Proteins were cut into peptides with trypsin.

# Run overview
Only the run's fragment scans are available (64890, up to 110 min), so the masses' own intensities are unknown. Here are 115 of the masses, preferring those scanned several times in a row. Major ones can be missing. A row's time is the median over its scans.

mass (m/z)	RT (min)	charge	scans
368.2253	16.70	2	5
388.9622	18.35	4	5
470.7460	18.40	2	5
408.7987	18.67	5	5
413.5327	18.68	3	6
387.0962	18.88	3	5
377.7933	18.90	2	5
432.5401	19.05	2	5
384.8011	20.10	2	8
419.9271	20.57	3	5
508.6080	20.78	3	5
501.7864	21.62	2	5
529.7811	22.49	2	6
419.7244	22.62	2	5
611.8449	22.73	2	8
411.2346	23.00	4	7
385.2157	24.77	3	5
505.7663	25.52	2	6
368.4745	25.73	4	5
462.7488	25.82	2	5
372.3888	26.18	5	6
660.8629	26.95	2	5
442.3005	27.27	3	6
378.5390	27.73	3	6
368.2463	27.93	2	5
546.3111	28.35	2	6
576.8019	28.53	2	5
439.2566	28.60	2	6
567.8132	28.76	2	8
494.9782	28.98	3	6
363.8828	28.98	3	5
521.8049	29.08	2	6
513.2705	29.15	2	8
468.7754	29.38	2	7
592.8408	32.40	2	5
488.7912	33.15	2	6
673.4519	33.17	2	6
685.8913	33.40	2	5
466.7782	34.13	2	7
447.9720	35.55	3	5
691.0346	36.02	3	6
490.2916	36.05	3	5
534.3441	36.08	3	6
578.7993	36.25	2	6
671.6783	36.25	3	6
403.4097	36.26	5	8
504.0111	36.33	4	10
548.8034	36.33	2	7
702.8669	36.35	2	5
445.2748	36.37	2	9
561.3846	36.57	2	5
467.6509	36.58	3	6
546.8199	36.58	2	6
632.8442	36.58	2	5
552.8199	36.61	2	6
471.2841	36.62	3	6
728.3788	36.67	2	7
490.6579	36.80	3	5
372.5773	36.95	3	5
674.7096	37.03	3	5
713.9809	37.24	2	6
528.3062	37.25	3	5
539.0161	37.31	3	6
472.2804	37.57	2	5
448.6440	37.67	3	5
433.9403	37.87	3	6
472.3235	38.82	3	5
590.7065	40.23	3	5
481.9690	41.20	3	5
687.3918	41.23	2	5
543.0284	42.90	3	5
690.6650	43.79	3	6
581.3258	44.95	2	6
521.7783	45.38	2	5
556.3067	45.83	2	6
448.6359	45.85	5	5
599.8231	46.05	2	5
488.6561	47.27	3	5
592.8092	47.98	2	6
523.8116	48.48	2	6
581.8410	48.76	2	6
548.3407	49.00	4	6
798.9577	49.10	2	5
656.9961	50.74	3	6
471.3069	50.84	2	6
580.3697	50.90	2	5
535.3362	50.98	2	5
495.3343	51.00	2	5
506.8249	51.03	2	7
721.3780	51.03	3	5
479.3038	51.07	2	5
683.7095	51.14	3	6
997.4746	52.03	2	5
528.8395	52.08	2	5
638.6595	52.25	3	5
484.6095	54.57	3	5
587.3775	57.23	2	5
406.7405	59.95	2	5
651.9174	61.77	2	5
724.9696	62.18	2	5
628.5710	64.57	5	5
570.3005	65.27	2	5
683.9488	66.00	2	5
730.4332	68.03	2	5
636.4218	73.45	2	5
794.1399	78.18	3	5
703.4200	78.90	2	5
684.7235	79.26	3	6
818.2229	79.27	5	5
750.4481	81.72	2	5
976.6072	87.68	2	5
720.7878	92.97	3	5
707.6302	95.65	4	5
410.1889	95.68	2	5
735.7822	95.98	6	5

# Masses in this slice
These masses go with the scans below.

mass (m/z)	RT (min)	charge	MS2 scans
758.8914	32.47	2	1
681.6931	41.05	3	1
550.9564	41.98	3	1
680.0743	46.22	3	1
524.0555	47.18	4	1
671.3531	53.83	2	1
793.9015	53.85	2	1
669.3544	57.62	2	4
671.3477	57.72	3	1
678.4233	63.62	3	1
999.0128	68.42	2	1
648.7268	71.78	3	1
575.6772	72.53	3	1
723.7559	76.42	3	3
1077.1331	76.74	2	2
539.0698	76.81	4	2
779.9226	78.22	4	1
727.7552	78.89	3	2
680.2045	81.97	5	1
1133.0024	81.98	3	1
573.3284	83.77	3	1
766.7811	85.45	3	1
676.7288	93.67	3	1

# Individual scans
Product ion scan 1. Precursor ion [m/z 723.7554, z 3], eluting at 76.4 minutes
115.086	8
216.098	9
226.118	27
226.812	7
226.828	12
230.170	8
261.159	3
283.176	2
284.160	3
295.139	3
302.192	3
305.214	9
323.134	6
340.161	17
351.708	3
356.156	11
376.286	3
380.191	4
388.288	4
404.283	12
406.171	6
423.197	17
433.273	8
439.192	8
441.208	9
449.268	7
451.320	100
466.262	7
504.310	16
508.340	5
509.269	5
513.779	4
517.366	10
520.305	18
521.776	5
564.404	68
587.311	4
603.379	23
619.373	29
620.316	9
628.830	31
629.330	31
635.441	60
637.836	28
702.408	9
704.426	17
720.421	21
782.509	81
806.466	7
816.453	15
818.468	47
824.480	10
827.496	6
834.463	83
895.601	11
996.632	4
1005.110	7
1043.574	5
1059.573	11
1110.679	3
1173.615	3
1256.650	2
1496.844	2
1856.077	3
Peptide call: none found

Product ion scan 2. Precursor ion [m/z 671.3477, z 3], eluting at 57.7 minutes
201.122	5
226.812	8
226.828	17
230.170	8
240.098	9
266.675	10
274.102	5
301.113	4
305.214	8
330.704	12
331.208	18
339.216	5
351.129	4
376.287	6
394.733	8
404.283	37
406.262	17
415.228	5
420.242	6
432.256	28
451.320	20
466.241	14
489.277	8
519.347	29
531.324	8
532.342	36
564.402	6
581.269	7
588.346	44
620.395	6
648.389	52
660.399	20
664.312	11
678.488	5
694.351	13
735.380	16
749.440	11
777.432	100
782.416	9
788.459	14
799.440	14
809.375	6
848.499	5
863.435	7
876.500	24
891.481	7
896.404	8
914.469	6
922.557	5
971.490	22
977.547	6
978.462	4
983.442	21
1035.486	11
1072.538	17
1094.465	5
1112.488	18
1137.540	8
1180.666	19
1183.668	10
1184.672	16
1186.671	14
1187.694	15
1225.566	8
Peptide call: [TMTpro]-TLEEVTGDQM[Oxidation]GVTGVR, probability 99%
Annotation: 331.208 y3 | 432.256 y4 | 531.324 y5 | 588.346 y6 | 735.380 y7 | 863.435 y8 | 978.462 y9 | 1035.486 y10 | 406.262 b1 | 519.347 b2 | 648.389 b3 | 777.432 b4 | 876.500 b5 | 977.547 b6 | 415.228 y4-NH3 | 799.440 y8-CH4SO | 914.469 y9-CH4SO | 971.490 y10-CH4SO | 1072.538 y11-CH4SO | 620.395 a3 | 749.440 a4 | 848.499 a5 | 201.122 internal-VT | 274.102 internal-TGD | 301.113 internal-GDQ | 305.214 intact tag

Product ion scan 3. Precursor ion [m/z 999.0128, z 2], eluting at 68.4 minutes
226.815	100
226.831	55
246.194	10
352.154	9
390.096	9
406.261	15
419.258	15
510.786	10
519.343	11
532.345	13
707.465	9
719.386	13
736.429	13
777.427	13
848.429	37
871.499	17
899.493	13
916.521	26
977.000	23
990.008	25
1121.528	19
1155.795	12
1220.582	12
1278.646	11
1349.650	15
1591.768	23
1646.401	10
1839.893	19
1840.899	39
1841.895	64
Relative to scan 2, the neutral mass is about 15.01 Da lighter. The peaks in common include that scan's b1, b2 and b4. Shifted by that mass: scan 2's y8 to 848.429.
Peptide call: [TMTpro]-TLEEVTGDQ[Deamidated]MGVTGVR, probability 90%
Annotation: 719.386 y7 | 848.429 y8 | 1121.528 y11 | 1220.582 y12 | 1349.650 y13 | 1591.768 y15 | 406.261 b1 | 519.343 b2 | 777.427 b4 | 1278.646 b9 | 990.008 parent-H2O 2+

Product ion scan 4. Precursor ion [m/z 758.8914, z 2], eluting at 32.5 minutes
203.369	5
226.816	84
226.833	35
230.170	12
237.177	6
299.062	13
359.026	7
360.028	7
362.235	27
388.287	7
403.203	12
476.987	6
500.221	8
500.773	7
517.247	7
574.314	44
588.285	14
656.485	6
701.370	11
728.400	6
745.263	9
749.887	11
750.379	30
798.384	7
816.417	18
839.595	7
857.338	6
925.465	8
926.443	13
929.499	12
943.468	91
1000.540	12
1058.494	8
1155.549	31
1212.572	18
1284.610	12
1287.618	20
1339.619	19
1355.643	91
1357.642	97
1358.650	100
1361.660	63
Peptide call: [TMTpro]-GPDQNLANGGNR, probability 99%
Annotation: 403.203 y4 | 517.247 y5 | 588.285 y6 | 701.370 y7 | 943.468 y9 | 1058.494 y10 | 1155.549 y11 | 362.235 b1 | 574.314 b3 | 816.417 b5 | 929.499 b6 | 1000.540 b7 | 500.221 y5-NH3 | 798.384 y8-NH3 | 926.443 y9-NH3 | 749.887 parent-H2O 2+ | 750.379 parent-NH3 2+

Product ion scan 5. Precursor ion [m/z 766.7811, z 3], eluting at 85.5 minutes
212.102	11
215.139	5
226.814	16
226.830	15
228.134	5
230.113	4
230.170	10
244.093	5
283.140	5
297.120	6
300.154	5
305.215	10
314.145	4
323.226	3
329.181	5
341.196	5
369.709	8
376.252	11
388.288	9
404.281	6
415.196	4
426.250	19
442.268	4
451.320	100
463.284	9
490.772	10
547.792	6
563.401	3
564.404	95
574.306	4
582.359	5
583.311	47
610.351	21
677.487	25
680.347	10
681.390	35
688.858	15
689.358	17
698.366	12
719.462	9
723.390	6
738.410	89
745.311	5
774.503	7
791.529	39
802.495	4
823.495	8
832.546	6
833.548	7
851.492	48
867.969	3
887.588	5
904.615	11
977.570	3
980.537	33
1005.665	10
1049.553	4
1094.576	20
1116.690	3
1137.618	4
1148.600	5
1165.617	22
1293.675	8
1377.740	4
Peptide call: [TMTpro]-ASFAGLENAQTLNLLK[TMTpro], probability 99%
Annotation: 451.320 y1 | 564.404 y2 | 677.487 y3 | 791.529 y4 | 904.615 y5 | 1005.665 y6 | 376.252 b1 | 463.284 b2 | 610.351 b3 | 681.390 b4 | 738.410 b5 | 851.492 b6 | 980.537 b7 | 1094.576 b8 | 1165.617 b9 | 1293.675 b10 | 774.503 y4-NH3 | 887.588 y5-NH3 | 1116.690 y7-NH3 | 1148.600 b9-NH3 | 582.359 a3 | 823.495 a6 | 1137.618 a9 | 212.102 internal-QT-H2O | 215.139 internal-TL | 228.134 internal-LN | 230.113 internal-QT | 244.093 internal-EN | 300.154 internal-GLE | 314.145 internal-NAQ | 329.181 internal-TLN | 415.196 internal-NAQT | 442.268 internal-TLNL | 305.215 intact tag

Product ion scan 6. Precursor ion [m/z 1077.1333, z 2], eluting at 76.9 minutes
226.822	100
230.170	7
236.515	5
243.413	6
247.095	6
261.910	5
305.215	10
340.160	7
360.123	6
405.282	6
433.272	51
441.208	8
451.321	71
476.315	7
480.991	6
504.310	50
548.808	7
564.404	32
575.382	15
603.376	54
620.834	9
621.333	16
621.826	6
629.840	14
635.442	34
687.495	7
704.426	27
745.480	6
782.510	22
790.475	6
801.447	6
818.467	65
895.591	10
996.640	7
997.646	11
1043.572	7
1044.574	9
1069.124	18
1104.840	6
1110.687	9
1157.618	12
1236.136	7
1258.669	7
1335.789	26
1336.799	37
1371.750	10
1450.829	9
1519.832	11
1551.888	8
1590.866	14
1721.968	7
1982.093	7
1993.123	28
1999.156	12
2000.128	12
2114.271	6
Peptide call: [TMTpro]-QAVTNPQNTLFAIK[TMTpro], probability 99%
Annotation: 451.321 y1 | 564.404 y2 | 635.442 y3 | 782.510 y4 | 895.591 y5 | 996.640 y6 | 1110.687 y7 | 1335.789 y9 | 433.272 b1 | 504.310 b2 | 603.376 b3 | 704.426 b4 | 818.467 b5 | 1043.572 b7 | 1157.618 b8 | 1258.669 b9 | 1371.750 b10 | 801.447 b5-NH3 | 405.282 a1 | 476.315 a2 | 575.382 a3 | 790.475 a5 | 340.160 internal-NPQ | 441.208 internal-TNPQ | 305.215 intact tag | 1336.799 y9 M+1

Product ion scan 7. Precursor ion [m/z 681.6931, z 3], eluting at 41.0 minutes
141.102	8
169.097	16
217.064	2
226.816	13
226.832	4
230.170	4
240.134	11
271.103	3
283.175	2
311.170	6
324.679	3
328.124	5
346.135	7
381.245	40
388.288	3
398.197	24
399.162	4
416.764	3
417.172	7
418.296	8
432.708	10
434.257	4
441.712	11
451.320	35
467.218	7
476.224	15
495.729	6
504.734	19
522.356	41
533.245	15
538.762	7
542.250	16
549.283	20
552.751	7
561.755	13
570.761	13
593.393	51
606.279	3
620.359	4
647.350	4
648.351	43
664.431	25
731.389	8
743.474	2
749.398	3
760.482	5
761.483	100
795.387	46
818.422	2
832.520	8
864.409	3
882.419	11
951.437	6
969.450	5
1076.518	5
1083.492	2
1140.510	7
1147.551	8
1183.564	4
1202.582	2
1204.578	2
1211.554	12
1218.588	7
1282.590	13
Peptide call: [TMTpro]-EDVM[Oxidation]SSGGGAAPAAAK[TMTpro], probability 99%
Annotation: 451.320 y1 | 522.356 y2 | 593.393 y3 | 664.431 y4 | 761.483 y5 | 381.245 y5 2+ | 832.520 y6 | 416.764 y6 2+ | 434.257 b1 | 549.283 b2 | 648.351 b3 | 795.387 b4 | 882.419 b5 | 969.450 b6 | 1083.492 b8 | 1140.510 b9 | 1211.554 b10 | 1282.590 b11 | 731.389 b4-CH4SO | 818.422 b5-CH4SO | 864.409 b5-H2O | 951.437 b6-H2O | 1076.518 b9-CH4SO | 1147.551 b10-CH4SO | 1218.588 b11-CH4SO | 620.359 a3 | 1183.564 a10 | 141.102 internal-AP-CO | 169.097 internal-AP | 240.134 internal-AAP | 311.170 internal-AAPA

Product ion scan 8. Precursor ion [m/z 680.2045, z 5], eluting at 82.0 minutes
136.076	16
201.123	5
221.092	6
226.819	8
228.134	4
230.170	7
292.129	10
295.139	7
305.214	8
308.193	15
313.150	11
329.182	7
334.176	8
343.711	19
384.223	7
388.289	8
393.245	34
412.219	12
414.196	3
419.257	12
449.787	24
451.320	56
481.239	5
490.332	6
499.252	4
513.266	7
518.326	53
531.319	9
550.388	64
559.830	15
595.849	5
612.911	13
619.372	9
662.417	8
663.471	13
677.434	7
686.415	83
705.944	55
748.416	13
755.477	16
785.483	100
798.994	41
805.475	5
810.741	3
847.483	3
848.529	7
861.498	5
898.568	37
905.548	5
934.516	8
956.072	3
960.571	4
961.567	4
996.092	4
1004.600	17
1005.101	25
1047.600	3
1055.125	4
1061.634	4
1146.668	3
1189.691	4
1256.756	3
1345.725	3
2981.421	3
Peptide call: [TMTpro]-NVPAVIYGAVTPTNVSVGEK[TMTpro]EIVK[TMTpro], probability 99%
Annotation: 451.320 y1 | 550.388 y2 | 663.471 y3 | 612.911 y5 2+ | 677.434 y6 2+ | 705.944 y7 2+ | 755.477 y8 2+ | 798.994 y9 2+ | 848.529 y10 2+ | 905.548 y11 2+ | 956.072 y12 2+ | 1004.600 y13 2+ | 1055.125 y14 2+ | 960.571 y22 3+ | 419.257 b1 | 518.326 b2 | 686.415 b4 | 785.483 b5 | 898.568 b6 | 1061.634 b7 | 1189.691 b9 | 996.092 y13-NH3 2+ | 490.332 a2 | 201.123 internal-VT | 221.092 internal-YG | 228.134 internal-GAV | 292.129 internal-YGA | 295.139 internal-PTN-H2O | 313.150 internal-PTN | 329.182 internal-GAVT | 334.176 internal-IYG | 412.219 internal-PTNV | 414.196 internal-TPTN | 499.252 internal-PTNVS | 619.372 internal-GEK[TMTpro] | 748.416 internal-GEK[TMTpro]E | 136.076 imm. Y | 305.214 intact tag | 1005.101 y13 2+ M+1

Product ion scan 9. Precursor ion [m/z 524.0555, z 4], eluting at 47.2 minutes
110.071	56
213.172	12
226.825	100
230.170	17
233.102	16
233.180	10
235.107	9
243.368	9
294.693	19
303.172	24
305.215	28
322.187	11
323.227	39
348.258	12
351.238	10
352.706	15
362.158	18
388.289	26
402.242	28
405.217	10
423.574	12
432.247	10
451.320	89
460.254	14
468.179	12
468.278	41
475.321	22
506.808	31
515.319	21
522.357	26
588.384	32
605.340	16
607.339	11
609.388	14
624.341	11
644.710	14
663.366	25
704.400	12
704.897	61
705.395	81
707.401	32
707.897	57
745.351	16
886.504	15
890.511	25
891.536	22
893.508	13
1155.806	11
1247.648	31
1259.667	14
Peptide call: [TMTpro]-YHVVLAHTSATSAK[TMTpro], probability 99%
Annotation: 451.320 y1 | 522.357 y2 | 609.388 y3 | 468.278 b1 | 605.340 b2 | 303.172 b2 2+ | 704.400 b3 | 352.706 b3 2+ | 402.242 b4 2+ | 322.187 internal-LAH | 110.071 imm. H | 305.215 intact tag

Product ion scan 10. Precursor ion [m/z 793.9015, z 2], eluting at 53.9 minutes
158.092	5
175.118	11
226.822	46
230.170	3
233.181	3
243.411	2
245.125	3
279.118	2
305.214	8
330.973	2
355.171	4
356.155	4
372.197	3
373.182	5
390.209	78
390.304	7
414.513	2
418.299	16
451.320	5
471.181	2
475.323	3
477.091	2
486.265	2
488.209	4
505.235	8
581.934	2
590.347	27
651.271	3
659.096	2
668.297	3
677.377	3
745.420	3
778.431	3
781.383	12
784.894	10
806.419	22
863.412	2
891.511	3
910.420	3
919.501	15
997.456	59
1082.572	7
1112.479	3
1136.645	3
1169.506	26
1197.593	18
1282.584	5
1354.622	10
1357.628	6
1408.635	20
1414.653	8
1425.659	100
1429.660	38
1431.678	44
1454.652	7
Peptide call: [TMTpro]-LGDSELYDQSR, probability 99%
Annotation: 175.118 y1 | 390.209 y3 | 505.235 y4 | 668.297 y5 | 781.383 y6 | 910.420 y7 | 997.456 y8 | 1112.479 y9 | 1169.506 y10 | 418.299 b1 | 475.323 b2 | 590.347 b3 | 677.377 b4 | 806.419 b5 | 919.501 b6 | 1082.572 b7 | 1197.593 b8 | 158.092 y1-NH3 | 245.125 y2-NH3 | 372.197 y3-H2O | 373.182 y3-NH3 | 488.209 y4-NH3 | 651.271 y5-NH3 | 390.304 a1 | 891.511 a6 | 784.894 parent-H2O 2+ | 305.214 intact tag

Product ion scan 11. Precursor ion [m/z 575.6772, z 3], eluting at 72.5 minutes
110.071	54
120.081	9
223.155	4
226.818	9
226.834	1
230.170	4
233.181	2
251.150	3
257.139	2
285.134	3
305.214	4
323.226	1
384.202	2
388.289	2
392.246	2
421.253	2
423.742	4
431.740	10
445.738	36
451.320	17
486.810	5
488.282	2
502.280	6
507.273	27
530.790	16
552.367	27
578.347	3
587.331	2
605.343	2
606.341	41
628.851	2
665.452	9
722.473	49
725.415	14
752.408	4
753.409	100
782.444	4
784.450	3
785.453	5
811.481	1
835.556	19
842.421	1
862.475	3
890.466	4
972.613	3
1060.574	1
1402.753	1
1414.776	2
Peptide call: [TMTpro]-SDVFHLGLTK[TMTpro], probability 99%
Annotation: 451.320 y1 | 552.367 y2 | 665.452 y3 | 722.473 y4 | 835.556 y5 | 972.613 y6 | 486.810 y6 2+ | 392.246 b1 | 507.273 b2 | 606.341 b3 | 753.409 b4 | 890.466 b5 | 445.738 b5 2+ | 502.280 b6 2+ | 1060.574 b7 | 530.790 b7 2+ | 587.331 b8 2+ | 628.851 b9-H2O 2+ | 578.347 a3 | 725.415 a4 | 862.475 a5 | 223.155 internal-HL-CO | 251.150 internal-HL | 257.139 internal-FH-CO | 285.134 internal-FH | 384.202 internal-VFH | 421.253 internal-HLGL | 110.071 imm. H | 120.081 imm. F | 305.214 intact tag

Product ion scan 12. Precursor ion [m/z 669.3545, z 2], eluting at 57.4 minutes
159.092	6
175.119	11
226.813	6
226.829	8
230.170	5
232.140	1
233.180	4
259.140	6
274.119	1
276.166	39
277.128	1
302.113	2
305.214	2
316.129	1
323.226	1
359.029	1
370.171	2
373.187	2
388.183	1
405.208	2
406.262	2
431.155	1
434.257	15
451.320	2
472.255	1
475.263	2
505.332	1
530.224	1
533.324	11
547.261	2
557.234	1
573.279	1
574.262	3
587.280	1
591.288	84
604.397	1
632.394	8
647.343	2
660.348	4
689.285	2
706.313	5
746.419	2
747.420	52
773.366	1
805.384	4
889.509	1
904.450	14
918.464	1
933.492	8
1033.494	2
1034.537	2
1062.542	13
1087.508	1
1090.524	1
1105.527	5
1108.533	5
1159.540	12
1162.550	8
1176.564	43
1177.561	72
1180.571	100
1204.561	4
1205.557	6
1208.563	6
Peptide call: [TMTpro]-EVVDWETR, probability 99%
Annotation: 175.119 y1 | 276.166 y2 | 405.208 y3 | 591.288 y4 | 706.313 y5 | 805.384 y6 | 904.450 y7 | 434.257 b1 | 533.324 b2 | 632.394 b3 | 747.420 b4 | 933.492 b5 | 1062.542 b6 | 259.140 y2-NH3 | 388.183 y3-NH3 | 573.279 y4-H2O | 574.262 y4-NH3 | 689.285 y5-NH3 | 406.262 a1 | 505.332 a2 | 604.397 a3 | 660.348 parent-H2O 2+ | 274.119 internal-DW-CO | 302.113 internal-DW | 316.129 internal-WE | 431.155 internal-DWE | 530.224 internal-VDWE | 159.092 imm. W | 305.214 intact tag

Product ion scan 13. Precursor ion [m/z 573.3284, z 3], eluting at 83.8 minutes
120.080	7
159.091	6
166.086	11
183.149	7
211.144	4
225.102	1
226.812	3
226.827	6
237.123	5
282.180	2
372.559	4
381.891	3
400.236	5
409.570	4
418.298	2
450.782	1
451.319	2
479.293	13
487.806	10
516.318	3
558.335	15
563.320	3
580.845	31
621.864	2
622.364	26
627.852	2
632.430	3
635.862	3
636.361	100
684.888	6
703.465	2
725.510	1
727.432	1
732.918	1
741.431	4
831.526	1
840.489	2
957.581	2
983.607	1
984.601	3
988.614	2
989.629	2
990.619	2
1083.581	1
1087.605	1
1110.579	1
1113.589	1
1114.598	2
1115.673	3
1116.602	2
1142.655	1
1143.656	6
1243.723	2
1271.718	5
Peptide call: [TMTpro]-LRPQTGWQPLAF, probability 99%
Annotation: 166.086 y1 | 237.123 y2 | 418.298 b1 | 450.782 b5 2+ | 957.581 b6 | 479.293 b6 2+ | 1143.656 b7 | 1271.718 b8 | 636.361 b8 2+ | 684.888 b9 2+ | 741.431 b10 2+ | 627.852 b8-NH3 2+ | 732.918 b10-NH3 2+ | 1243.723 a8 | 183.149 internal-PL-CO | 211.144 internal-PL | 282.180 internal-PLA | 120.080 imm. F | 159.091 imm. W

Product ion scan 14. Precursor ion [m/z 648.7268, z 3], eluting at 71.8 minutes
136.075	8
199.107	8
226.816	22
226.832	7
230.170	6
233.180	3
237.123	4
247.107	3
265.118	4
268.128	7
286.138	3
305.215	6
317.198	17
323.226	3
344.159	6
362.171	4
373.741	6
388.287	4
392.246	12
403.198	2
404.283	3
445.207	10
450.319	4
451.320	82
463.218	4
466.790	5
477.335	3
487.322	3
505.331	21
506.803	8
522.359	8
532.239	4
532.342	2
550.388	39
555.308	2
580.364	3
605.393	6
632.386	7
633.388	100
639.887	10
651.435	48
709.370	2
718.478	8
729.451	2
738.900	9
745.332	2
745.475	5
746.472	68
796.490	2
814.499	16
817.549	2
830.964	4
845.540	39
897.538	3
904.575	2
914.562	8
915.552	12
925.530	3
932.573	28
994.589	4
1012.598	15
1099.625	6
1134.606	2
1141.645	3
Peptide call: [TMTpro]-SIQIVSPTYTVK[TMTpro], probability 99%
Annotation: 451.320 y1 | 550.388 y2 | 651.435 y3 | 814.499 y4 | 915.552 y5 | 1012.598 y6 | 506.803 y6 2+ | 1099.625 y7 | 392.246 b1 | 505.331 b2 | 633.388 b3 | 746.472 b4 | 845.540 b5 | 932.573 b6 | 796.490 y4-H2O | 897.538 y5-H2O | 994.589 y6-H2O | 487.322 b2-H2O | 729.451 b4-NH3 | 914.562 b6-H2O | 477.335 a2 | 605.393 a3 | 718.478 a4 | 817.549 a5 | 904.575 a6 | 199.107 internal-PT | 237.123 internal-TY-CO | 247.107 internal-TY-H2O | 265.118 internal-TY | 268.128 internal-SPT-H2O | 286.138 internal-SPT | 344.159 internal-PTY-H2O | 362.171 internal-PTY | 463.218 internal-PTYT | 136.075 imm. Y | 305.215 intact tag

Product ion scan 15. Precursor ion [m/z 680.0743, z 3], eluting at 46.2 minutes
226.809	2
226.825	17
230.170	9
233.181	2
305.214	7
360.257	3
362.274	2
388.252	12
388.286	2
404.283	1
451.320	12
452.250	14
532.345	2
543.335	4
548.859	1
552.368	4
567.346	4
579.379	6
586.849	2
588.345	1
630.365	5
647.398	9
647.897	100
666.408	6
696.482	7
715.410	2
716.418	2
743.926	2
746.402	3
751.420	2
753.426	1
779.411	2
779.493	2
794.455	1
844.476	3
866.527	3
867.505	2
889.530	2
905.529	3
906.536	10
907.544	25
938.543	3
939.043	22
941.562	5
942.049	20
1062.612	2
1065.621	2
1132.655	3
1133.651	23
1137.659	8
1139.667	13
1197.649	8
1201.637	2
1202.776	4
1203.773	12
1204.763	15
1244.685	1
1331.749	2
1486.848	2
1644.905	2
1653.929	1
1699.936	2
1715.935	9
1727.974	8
Peptide call: [TMTpro]-GK[TMTpro]YQSSLNTK[TMTpro], probability 90%
Annotation: 451.320 y1 | 552.368 y2 | 666.408 y3 | 779.493 y4 | 866.527 y5 | 1244.685 y8 | 543.335 b4 2+ | 586.849 b5 2+ | 630.365 b6 2+ | 1486.848 b8 | 743.926 b8 2+ | 794.455 b9 2+ | 305.214 intact tag

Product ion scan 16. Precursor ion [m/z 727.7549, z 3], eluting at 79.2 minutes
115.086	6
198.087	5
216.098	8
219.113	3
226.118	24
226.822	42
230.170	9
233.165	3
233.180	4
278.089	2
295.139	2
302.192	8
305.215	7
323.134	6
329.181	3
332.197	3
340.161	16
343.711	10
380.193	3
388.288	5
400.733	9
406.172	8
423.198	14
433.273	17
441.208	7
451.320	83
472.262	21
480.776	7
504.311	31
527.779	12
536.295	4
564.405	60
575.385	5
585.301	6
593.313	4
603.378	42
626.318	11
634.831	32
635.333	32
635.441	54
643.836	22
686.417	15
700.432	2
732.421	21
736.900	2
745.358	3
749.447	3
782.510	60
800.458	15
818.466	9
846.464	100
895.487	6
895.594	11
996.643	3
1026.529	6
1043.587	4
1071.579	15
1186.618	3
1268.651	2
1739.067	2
Against scan 6, this peptide measures about 27.99 Da heavier. Shared peaks include scan 6's b2, b3, y1, y2, y3, y4, y5 and y6. Shifted by that mass: that scan's b4 to 732.421, b5 to 846.464, b7 to 1071.579.
Peptide call: [TMTpro]-QAVT[Formyl]NPQNTLFAIK[TMTpro], probability 85%; else other, probability 15%
Annotation: 451.320 y1 | 564.405 y2 | 635.441 y3 | 782.510 y4 | 895.594 y5 | 996.643 y6 | 433.273 b1 | 504.311 b2 | 603.378 b3 | 732.421 b4 | 846.464 b5 | 1071.579 b7 | 1268.651 b9-H2O | 575.385 a3 | 818.466 a5 | 1043.587 a7 | 198.087 internal-NT-H2O | 216.098 internal-NT | 219.113 internal-FA | 226.118 internal-PQ | 329.181 internal-NTL | 332.197 internal-LFA | 340.161 internal-NPQ | 441.208 internal-PQNT | 305.215 intact tag

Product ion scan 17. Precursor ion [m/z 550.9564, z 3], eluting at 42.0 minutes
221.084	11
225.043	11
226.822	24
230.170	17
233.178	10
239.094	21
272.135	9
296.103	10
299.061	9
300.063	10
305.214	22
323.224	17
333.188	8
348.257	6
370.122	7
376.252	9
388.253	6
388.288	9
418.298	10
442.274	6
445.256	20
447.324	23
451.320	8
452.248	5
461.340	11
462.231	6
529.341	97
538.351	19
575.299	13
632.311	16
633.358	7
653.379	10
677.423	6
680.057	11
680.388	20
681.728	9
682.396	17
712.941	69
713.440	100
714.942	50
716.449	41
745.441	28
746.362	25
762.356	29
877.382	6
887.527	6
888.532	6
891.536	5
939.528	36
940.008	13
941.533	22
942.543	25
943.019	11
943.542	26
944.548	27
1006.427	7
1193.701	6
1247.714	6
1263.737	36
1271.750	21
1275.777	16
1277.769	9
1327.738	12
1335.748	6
Peptide call: [TMTpro]-AIREDMENVNR, probability 90%
Annotation: 762.356 y6 | 877.382 y7 | 1006.427 y8 | 376.252 b1 | 323.224 b3 2+ | 445.256 b5 2+ | 575.299 b7 2+ | 272.135 y2-NH3 | 348.257 a1 | 461.340 a2 | 305.214 intact tag

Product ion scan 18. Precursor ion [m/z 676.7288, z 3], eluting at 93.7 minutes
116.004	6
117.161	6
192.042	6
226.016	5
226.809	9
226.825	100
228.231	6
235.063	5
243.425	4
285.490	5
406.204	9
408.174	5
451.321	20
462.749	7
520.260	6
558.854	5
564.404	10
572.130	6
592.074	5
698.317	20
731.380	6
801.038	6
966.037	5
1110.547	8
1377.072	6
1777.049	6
Peptide call: [TMTpro]-DMM[Oxidation]LLDALIQLK[TMTpro], probability 55%; else [TMTpro]-DM[Oxidation]MLLDALIQLK[TMTpro], probability 35%
The doubt is over which residue is modified.
Annotation (first sequence): 451.321 y1 | 564.404 y2 | 698.317 b3 | 1110.547 b7

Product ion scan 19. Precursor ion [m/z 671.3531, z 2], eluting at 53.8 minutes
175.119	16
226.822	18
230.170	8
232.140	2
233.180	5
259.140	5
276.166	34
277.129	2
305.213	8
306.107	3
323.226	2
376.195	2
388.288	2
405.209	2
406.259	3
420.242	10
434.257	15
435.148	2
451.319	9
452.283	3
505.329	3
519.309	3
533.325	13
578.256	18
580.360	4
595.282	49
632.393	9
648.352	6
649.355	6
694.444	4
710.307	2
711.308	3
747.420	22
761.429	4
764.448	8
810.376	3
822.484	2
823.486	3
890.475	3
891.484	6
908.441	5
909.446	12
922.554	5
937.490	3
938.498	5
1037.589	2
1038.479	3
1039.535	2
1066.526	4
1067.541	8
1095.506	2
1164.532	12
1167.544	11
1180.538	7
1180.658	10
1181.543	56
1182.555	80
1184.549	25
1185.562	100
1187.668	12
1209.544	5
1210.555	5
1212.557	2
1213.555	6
Against scan 12, the neutral mass is about 4.00 Da heavier. The peaks in common include that scan's b1, b2, b3, b4, y1, y2 and y3. Moved by the same mass: scan 12's b5 to 937.490, b6 to 1066.526, y4 to 595.282, y5 to 710.307, y7 to 908.441.
Peptide call: [TMTpro]-EVVDW[Trp->Kynurenin]ETR, probability 90%
Annotation: 175.119 y1 | 276.166 y2 | 405.209 y3 | 595.282 y4 | 710.307 y5 | 908.441 y7 | 434.257 b1 | 533.325 b2 | 632.393 b3 | 747.420 b4 | 937.490 b5 | 1066.526 b6 | 259.140 y2-NH3 | 578.256 y4-NH3 | 406.259 a1 | 505.329 a2 | 435.148 internal-DW[Trp->Kynurenin]E | 305.213 intact tag

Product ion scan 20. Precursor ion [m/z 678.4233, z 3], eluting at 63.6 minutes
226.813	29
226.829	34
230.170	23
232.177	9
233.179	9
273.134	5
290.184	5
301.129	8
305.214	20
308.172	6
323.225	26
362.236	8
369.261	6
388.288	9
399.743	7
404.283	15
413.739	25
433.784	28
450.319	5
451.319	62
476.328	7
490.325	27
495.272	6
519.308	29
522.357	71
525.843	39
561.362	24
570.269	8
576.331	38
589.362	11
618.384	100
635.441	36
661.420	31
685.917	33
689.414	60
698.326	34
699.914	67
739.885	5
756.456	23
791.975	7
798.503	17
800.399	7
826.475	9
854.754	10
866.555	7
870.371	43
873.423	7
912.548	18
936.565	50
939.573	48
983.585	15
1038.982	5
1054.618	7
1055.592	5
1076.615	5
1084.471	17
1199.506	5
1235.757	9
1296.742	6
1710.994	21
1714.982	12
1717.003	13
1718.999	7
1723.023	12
Peptide call: [TMTpro]-K[TMTpro]ELAANYLAK[TMTpro], probability 99%
Annotation: 451.319 y1 | 522.357 y2 | 635.441 y3 | 798.503 y4 | 912.548 y5 | 983.585 y6 | 1054.618 y7 | 1296.742 y9 | 369.261 b1 2+ | 866.555 b2 | 433.784 b2 2+ | 490.325 b3 2+ | 525.843 b4 2+ | 561.362 b5 2+ | 1235.757 b6 | 618.384 b6 2+ | 699.914 b7 2+ | 756.456 b8 2+ | 791.975 b9 2+ | 305.214 intact tag

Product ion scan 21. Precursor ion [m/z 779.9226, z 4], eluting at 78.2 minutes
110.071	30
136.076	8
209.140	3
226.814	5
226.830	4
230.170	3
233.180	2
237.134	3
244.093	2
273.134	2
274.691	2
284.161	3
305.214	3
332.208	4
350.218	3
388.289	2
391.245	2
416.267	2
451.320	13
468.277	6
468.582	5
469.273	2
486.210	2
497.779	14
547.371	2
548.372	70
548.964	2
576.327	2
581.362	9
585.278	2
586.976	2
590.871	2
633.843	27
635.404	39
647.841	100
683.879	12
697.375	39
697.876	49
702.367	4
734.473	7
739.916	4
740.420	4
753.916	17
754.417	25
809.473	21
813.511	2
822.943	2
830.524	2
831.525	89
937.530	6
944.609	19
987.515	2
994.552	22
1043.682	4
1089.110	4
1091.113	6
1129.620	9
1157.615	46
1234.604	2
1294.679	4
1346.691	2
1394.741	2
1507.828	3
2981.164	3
Peptide call: [TMTpro]-RTTGGGAVFHDLQNTNFTFLSPK[TMTpro], probability 90%
Annotation: 451.320 y1 | 548.372 y2 | 274.691 y2 2+ | 635.404 y3 | 332.208 b3 2+ | 576.327 b9 2+ | 702.367 b11 2+ | 468.582 b11 3+ | 822.943 b13 2+ | 548.964 b13 3+ | 586.976 b14 3+ | 987.515 b16 2+ | 110.071 imm. H | 305.214 intact tag
Probably co-isolated: [TMTpro]-YLLDQGYHVIPVSPK[TMTpro] (3+), giving 581.362 b2 | 734.473 y4 | 809.473 b4 | 831.525 y5 | 937.530 b5 | 944.609 y6 | 994.552 b6 | 1043.682 y7 | 1157.615 b7 | 1294.679 b8

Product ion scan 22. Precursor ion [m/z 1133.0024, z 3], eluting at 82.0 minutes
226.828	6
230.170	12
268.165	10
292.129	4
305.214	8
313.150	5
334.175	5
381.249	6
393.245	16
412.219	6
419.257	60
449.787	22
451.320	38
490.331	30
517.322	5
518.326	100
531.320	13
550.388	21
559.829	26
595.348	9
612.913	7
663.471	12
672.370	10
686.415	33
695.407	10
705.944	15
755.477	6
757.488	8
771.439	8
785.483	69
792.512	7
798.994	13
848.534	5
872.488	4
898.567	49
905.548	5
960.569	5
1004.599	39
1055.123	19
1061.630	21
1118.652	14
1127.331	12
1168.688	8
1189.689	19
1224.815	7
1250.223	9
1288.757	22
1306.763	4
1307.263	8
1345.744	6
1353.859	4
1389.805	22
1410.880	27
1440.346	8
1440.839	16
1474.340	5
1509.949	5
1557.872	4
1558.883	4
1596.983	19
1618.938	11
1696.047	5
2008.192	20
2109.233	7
Same neutral mass as scan 8, in a different charge state and at about the same time. Shared peaks include that scan's y7 2+, y8 2+, y9 2+, y10 2+, y11 2+, y13 2+, y14 2+ and y22 3+.
Peptide call: [TMTpro]-NVPAVIYGAVTPTNVSVGEK[TMTpro]EIVK[TMTpro], probability 99%
Annotation: 451.320 y1 | 550.388 y2 | 663.471 y3 | 792.512 y4 | 1224.815 y5 | 612.913 y5 2+ | 1353.859 y6 | 1410.880 y7 | 705.944 y7 2+ | 1509.949 y8 | 755.477 y8 2+ | 1596.983 y9 | 798.994 y9 2+ | 1696.047 y10 | 848.534 y10 2+ | 905.548 y11 2+ | 2008.192 y13 | 1004.599 y13 2+ | 2109.233 y14 | 1055.123 y14 2+ | 1168.688 y17 2+ | 1250.223 y18 2+ | 1306.763 y19 2+ | 1440.346 y22 2+ | 960.569 y22 3+ | 419.257 b1 | 518.326 b2 | 686.415 b4 | 785.483 b5 | 898.567 b6 | 1061.630 b7 | 1118.652 b8 | 1189.689 b9 | 1288.757 b10 | 1389.805 b11 | 490.331 a2 | 757.488 a5 | 1127.331 parent-NH3 3+ | 268.165 internal-VPA | 292.129 internal-YGA | 313.150 internal-PTN | 334.175 internal-IYG | 381.249 internal-PAVI | 412.219 internal-PTNV | 305.214 intact tag | 1307.263 y19 2+ M+1 | 1440.839 y22 2+ M+1

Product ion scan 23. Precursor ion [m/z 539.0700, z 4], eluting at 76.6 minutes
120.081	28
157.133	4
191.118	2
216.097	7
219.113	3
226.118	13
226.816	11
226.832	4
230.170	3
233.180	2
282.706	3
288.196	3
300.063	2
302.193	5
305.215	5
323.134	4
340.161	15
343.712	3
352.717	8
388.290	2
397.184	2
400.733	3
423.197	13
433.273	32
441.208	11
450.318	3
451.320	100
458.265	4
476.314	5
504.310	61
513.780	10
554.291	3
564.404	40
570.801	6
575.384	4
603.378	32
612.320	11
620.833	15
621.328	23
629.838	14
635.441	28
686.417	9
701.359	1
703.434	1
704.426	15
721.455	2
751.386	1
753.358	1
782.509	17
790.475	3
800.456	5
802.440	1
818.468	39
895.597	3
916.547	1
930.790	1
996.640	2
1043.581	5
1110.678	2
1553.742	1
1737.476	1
The same neutral mass as scan 6, in a different charge state and at about the same time. Recurring here: scan 6's b7, y1, y2, y3, y4, y5, y6 and y7.
Peptide call: [TMTpro]-QAVTNPQNTLFAIK[TMTpro], probability 99%
Annotation: 451.320 y1 | 564.404 y2 | 282.706 y2 2+ | 635.441 y3 | 782.509 y4 | 895.597 y5 | 996.640 y6 | 1110.678 y7 | 433.273 b1 | 504.310 b2 | 603.378 b3 | 704.426 b4 | 818.468 b5 | 1043.581 b7 | 686.417 b4-H2O | 800.456 b5-H2O | 476.314 a2 | 575.384 a3 | 790.475 a5 | 191.118 internal-FA-CO | 216.097 internal-TN | 219.113 internal-FA | 226.118 internal-PQ | 340.161 internal-NPQ | 441.208 internal-TNPQ | 554.291 internal-PQNTL | 701.359 internal-PQNTLF | 120.081 imm. F | 305.215 intact tag

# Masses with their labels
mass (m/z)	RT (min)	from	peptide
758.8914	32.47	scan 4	[TMTpro]-GPDQNLANGGNR
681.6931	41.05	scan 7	[TMTpro]-EDVM[Oxidation]SSGGGAAPAAAK[TMTpro]
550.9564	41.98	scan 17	[TMTpro]-AIREDMENVNR
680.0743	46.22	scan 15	[TMTpro]-GK[TMTpro]YQSSLNTK[TMTpro]
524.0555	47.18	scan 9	[TMTpro]-YHVVLAHTSATSAK[TMTpro]
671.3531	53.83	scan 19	[TMTpro]-EVVDW[Trp->Kynurenin]ETR
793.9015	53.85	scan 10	[TMTpro]-LGDSELYDQSR
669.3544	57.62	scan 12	[TMTpro]-EVVDWETR
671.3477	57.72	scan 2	[TMTpro]-TLEEVTGDQM[Oxidation]GVTGVR
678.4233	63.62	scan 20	[TMTpro]-K[TMTpro]ELAANYLAK[TMTpro]
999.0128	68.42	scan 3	[TMTpro]-TLEEVTGDQ[Deamidated]MGVTGVR
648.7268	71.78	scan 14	[TMTpro]-SIQIVSPTYTVK[TMTpro]
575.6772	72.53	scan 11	[TMTpro]-SDVFHLGLTK[TMTpro]
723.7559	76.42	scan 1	not assigned
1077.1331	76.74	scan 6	[TMTpro]-QAVTNPQNTLFAIK[TMTpro]
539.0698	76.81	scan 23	[TMTpro]-QAVTNPQNTLFAIK[TMTpro]
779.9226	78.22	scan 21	[TMTpro]-RTTGGGAVFHDLQNTNFTFLSPK[TMTpro]
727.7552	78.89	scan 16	[TMTpro]-QAVT[Formyl]NPQNTLFAIK[TMTpro]
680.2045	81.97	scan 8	[TMTpro]-NVPAVIYGAVTPTNVSVGEK[TMTpro]EIVK[TMTpro]
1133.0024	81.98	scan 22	[TMTpro]-NVPAVIYGAVTPTNVSVGEK[TMTpro]EIVK[TMTpro]
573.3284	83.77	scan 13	[TMTpro]-LRPQTGWQPLAF
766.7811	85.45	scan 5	[TMTpro]-ASFAGLENAQTLNLLK[TMTpro]
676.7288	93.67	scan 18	[TMTpro]-DMM[Oxidation]LLDALIQLK[TMTpro] (site uncertain)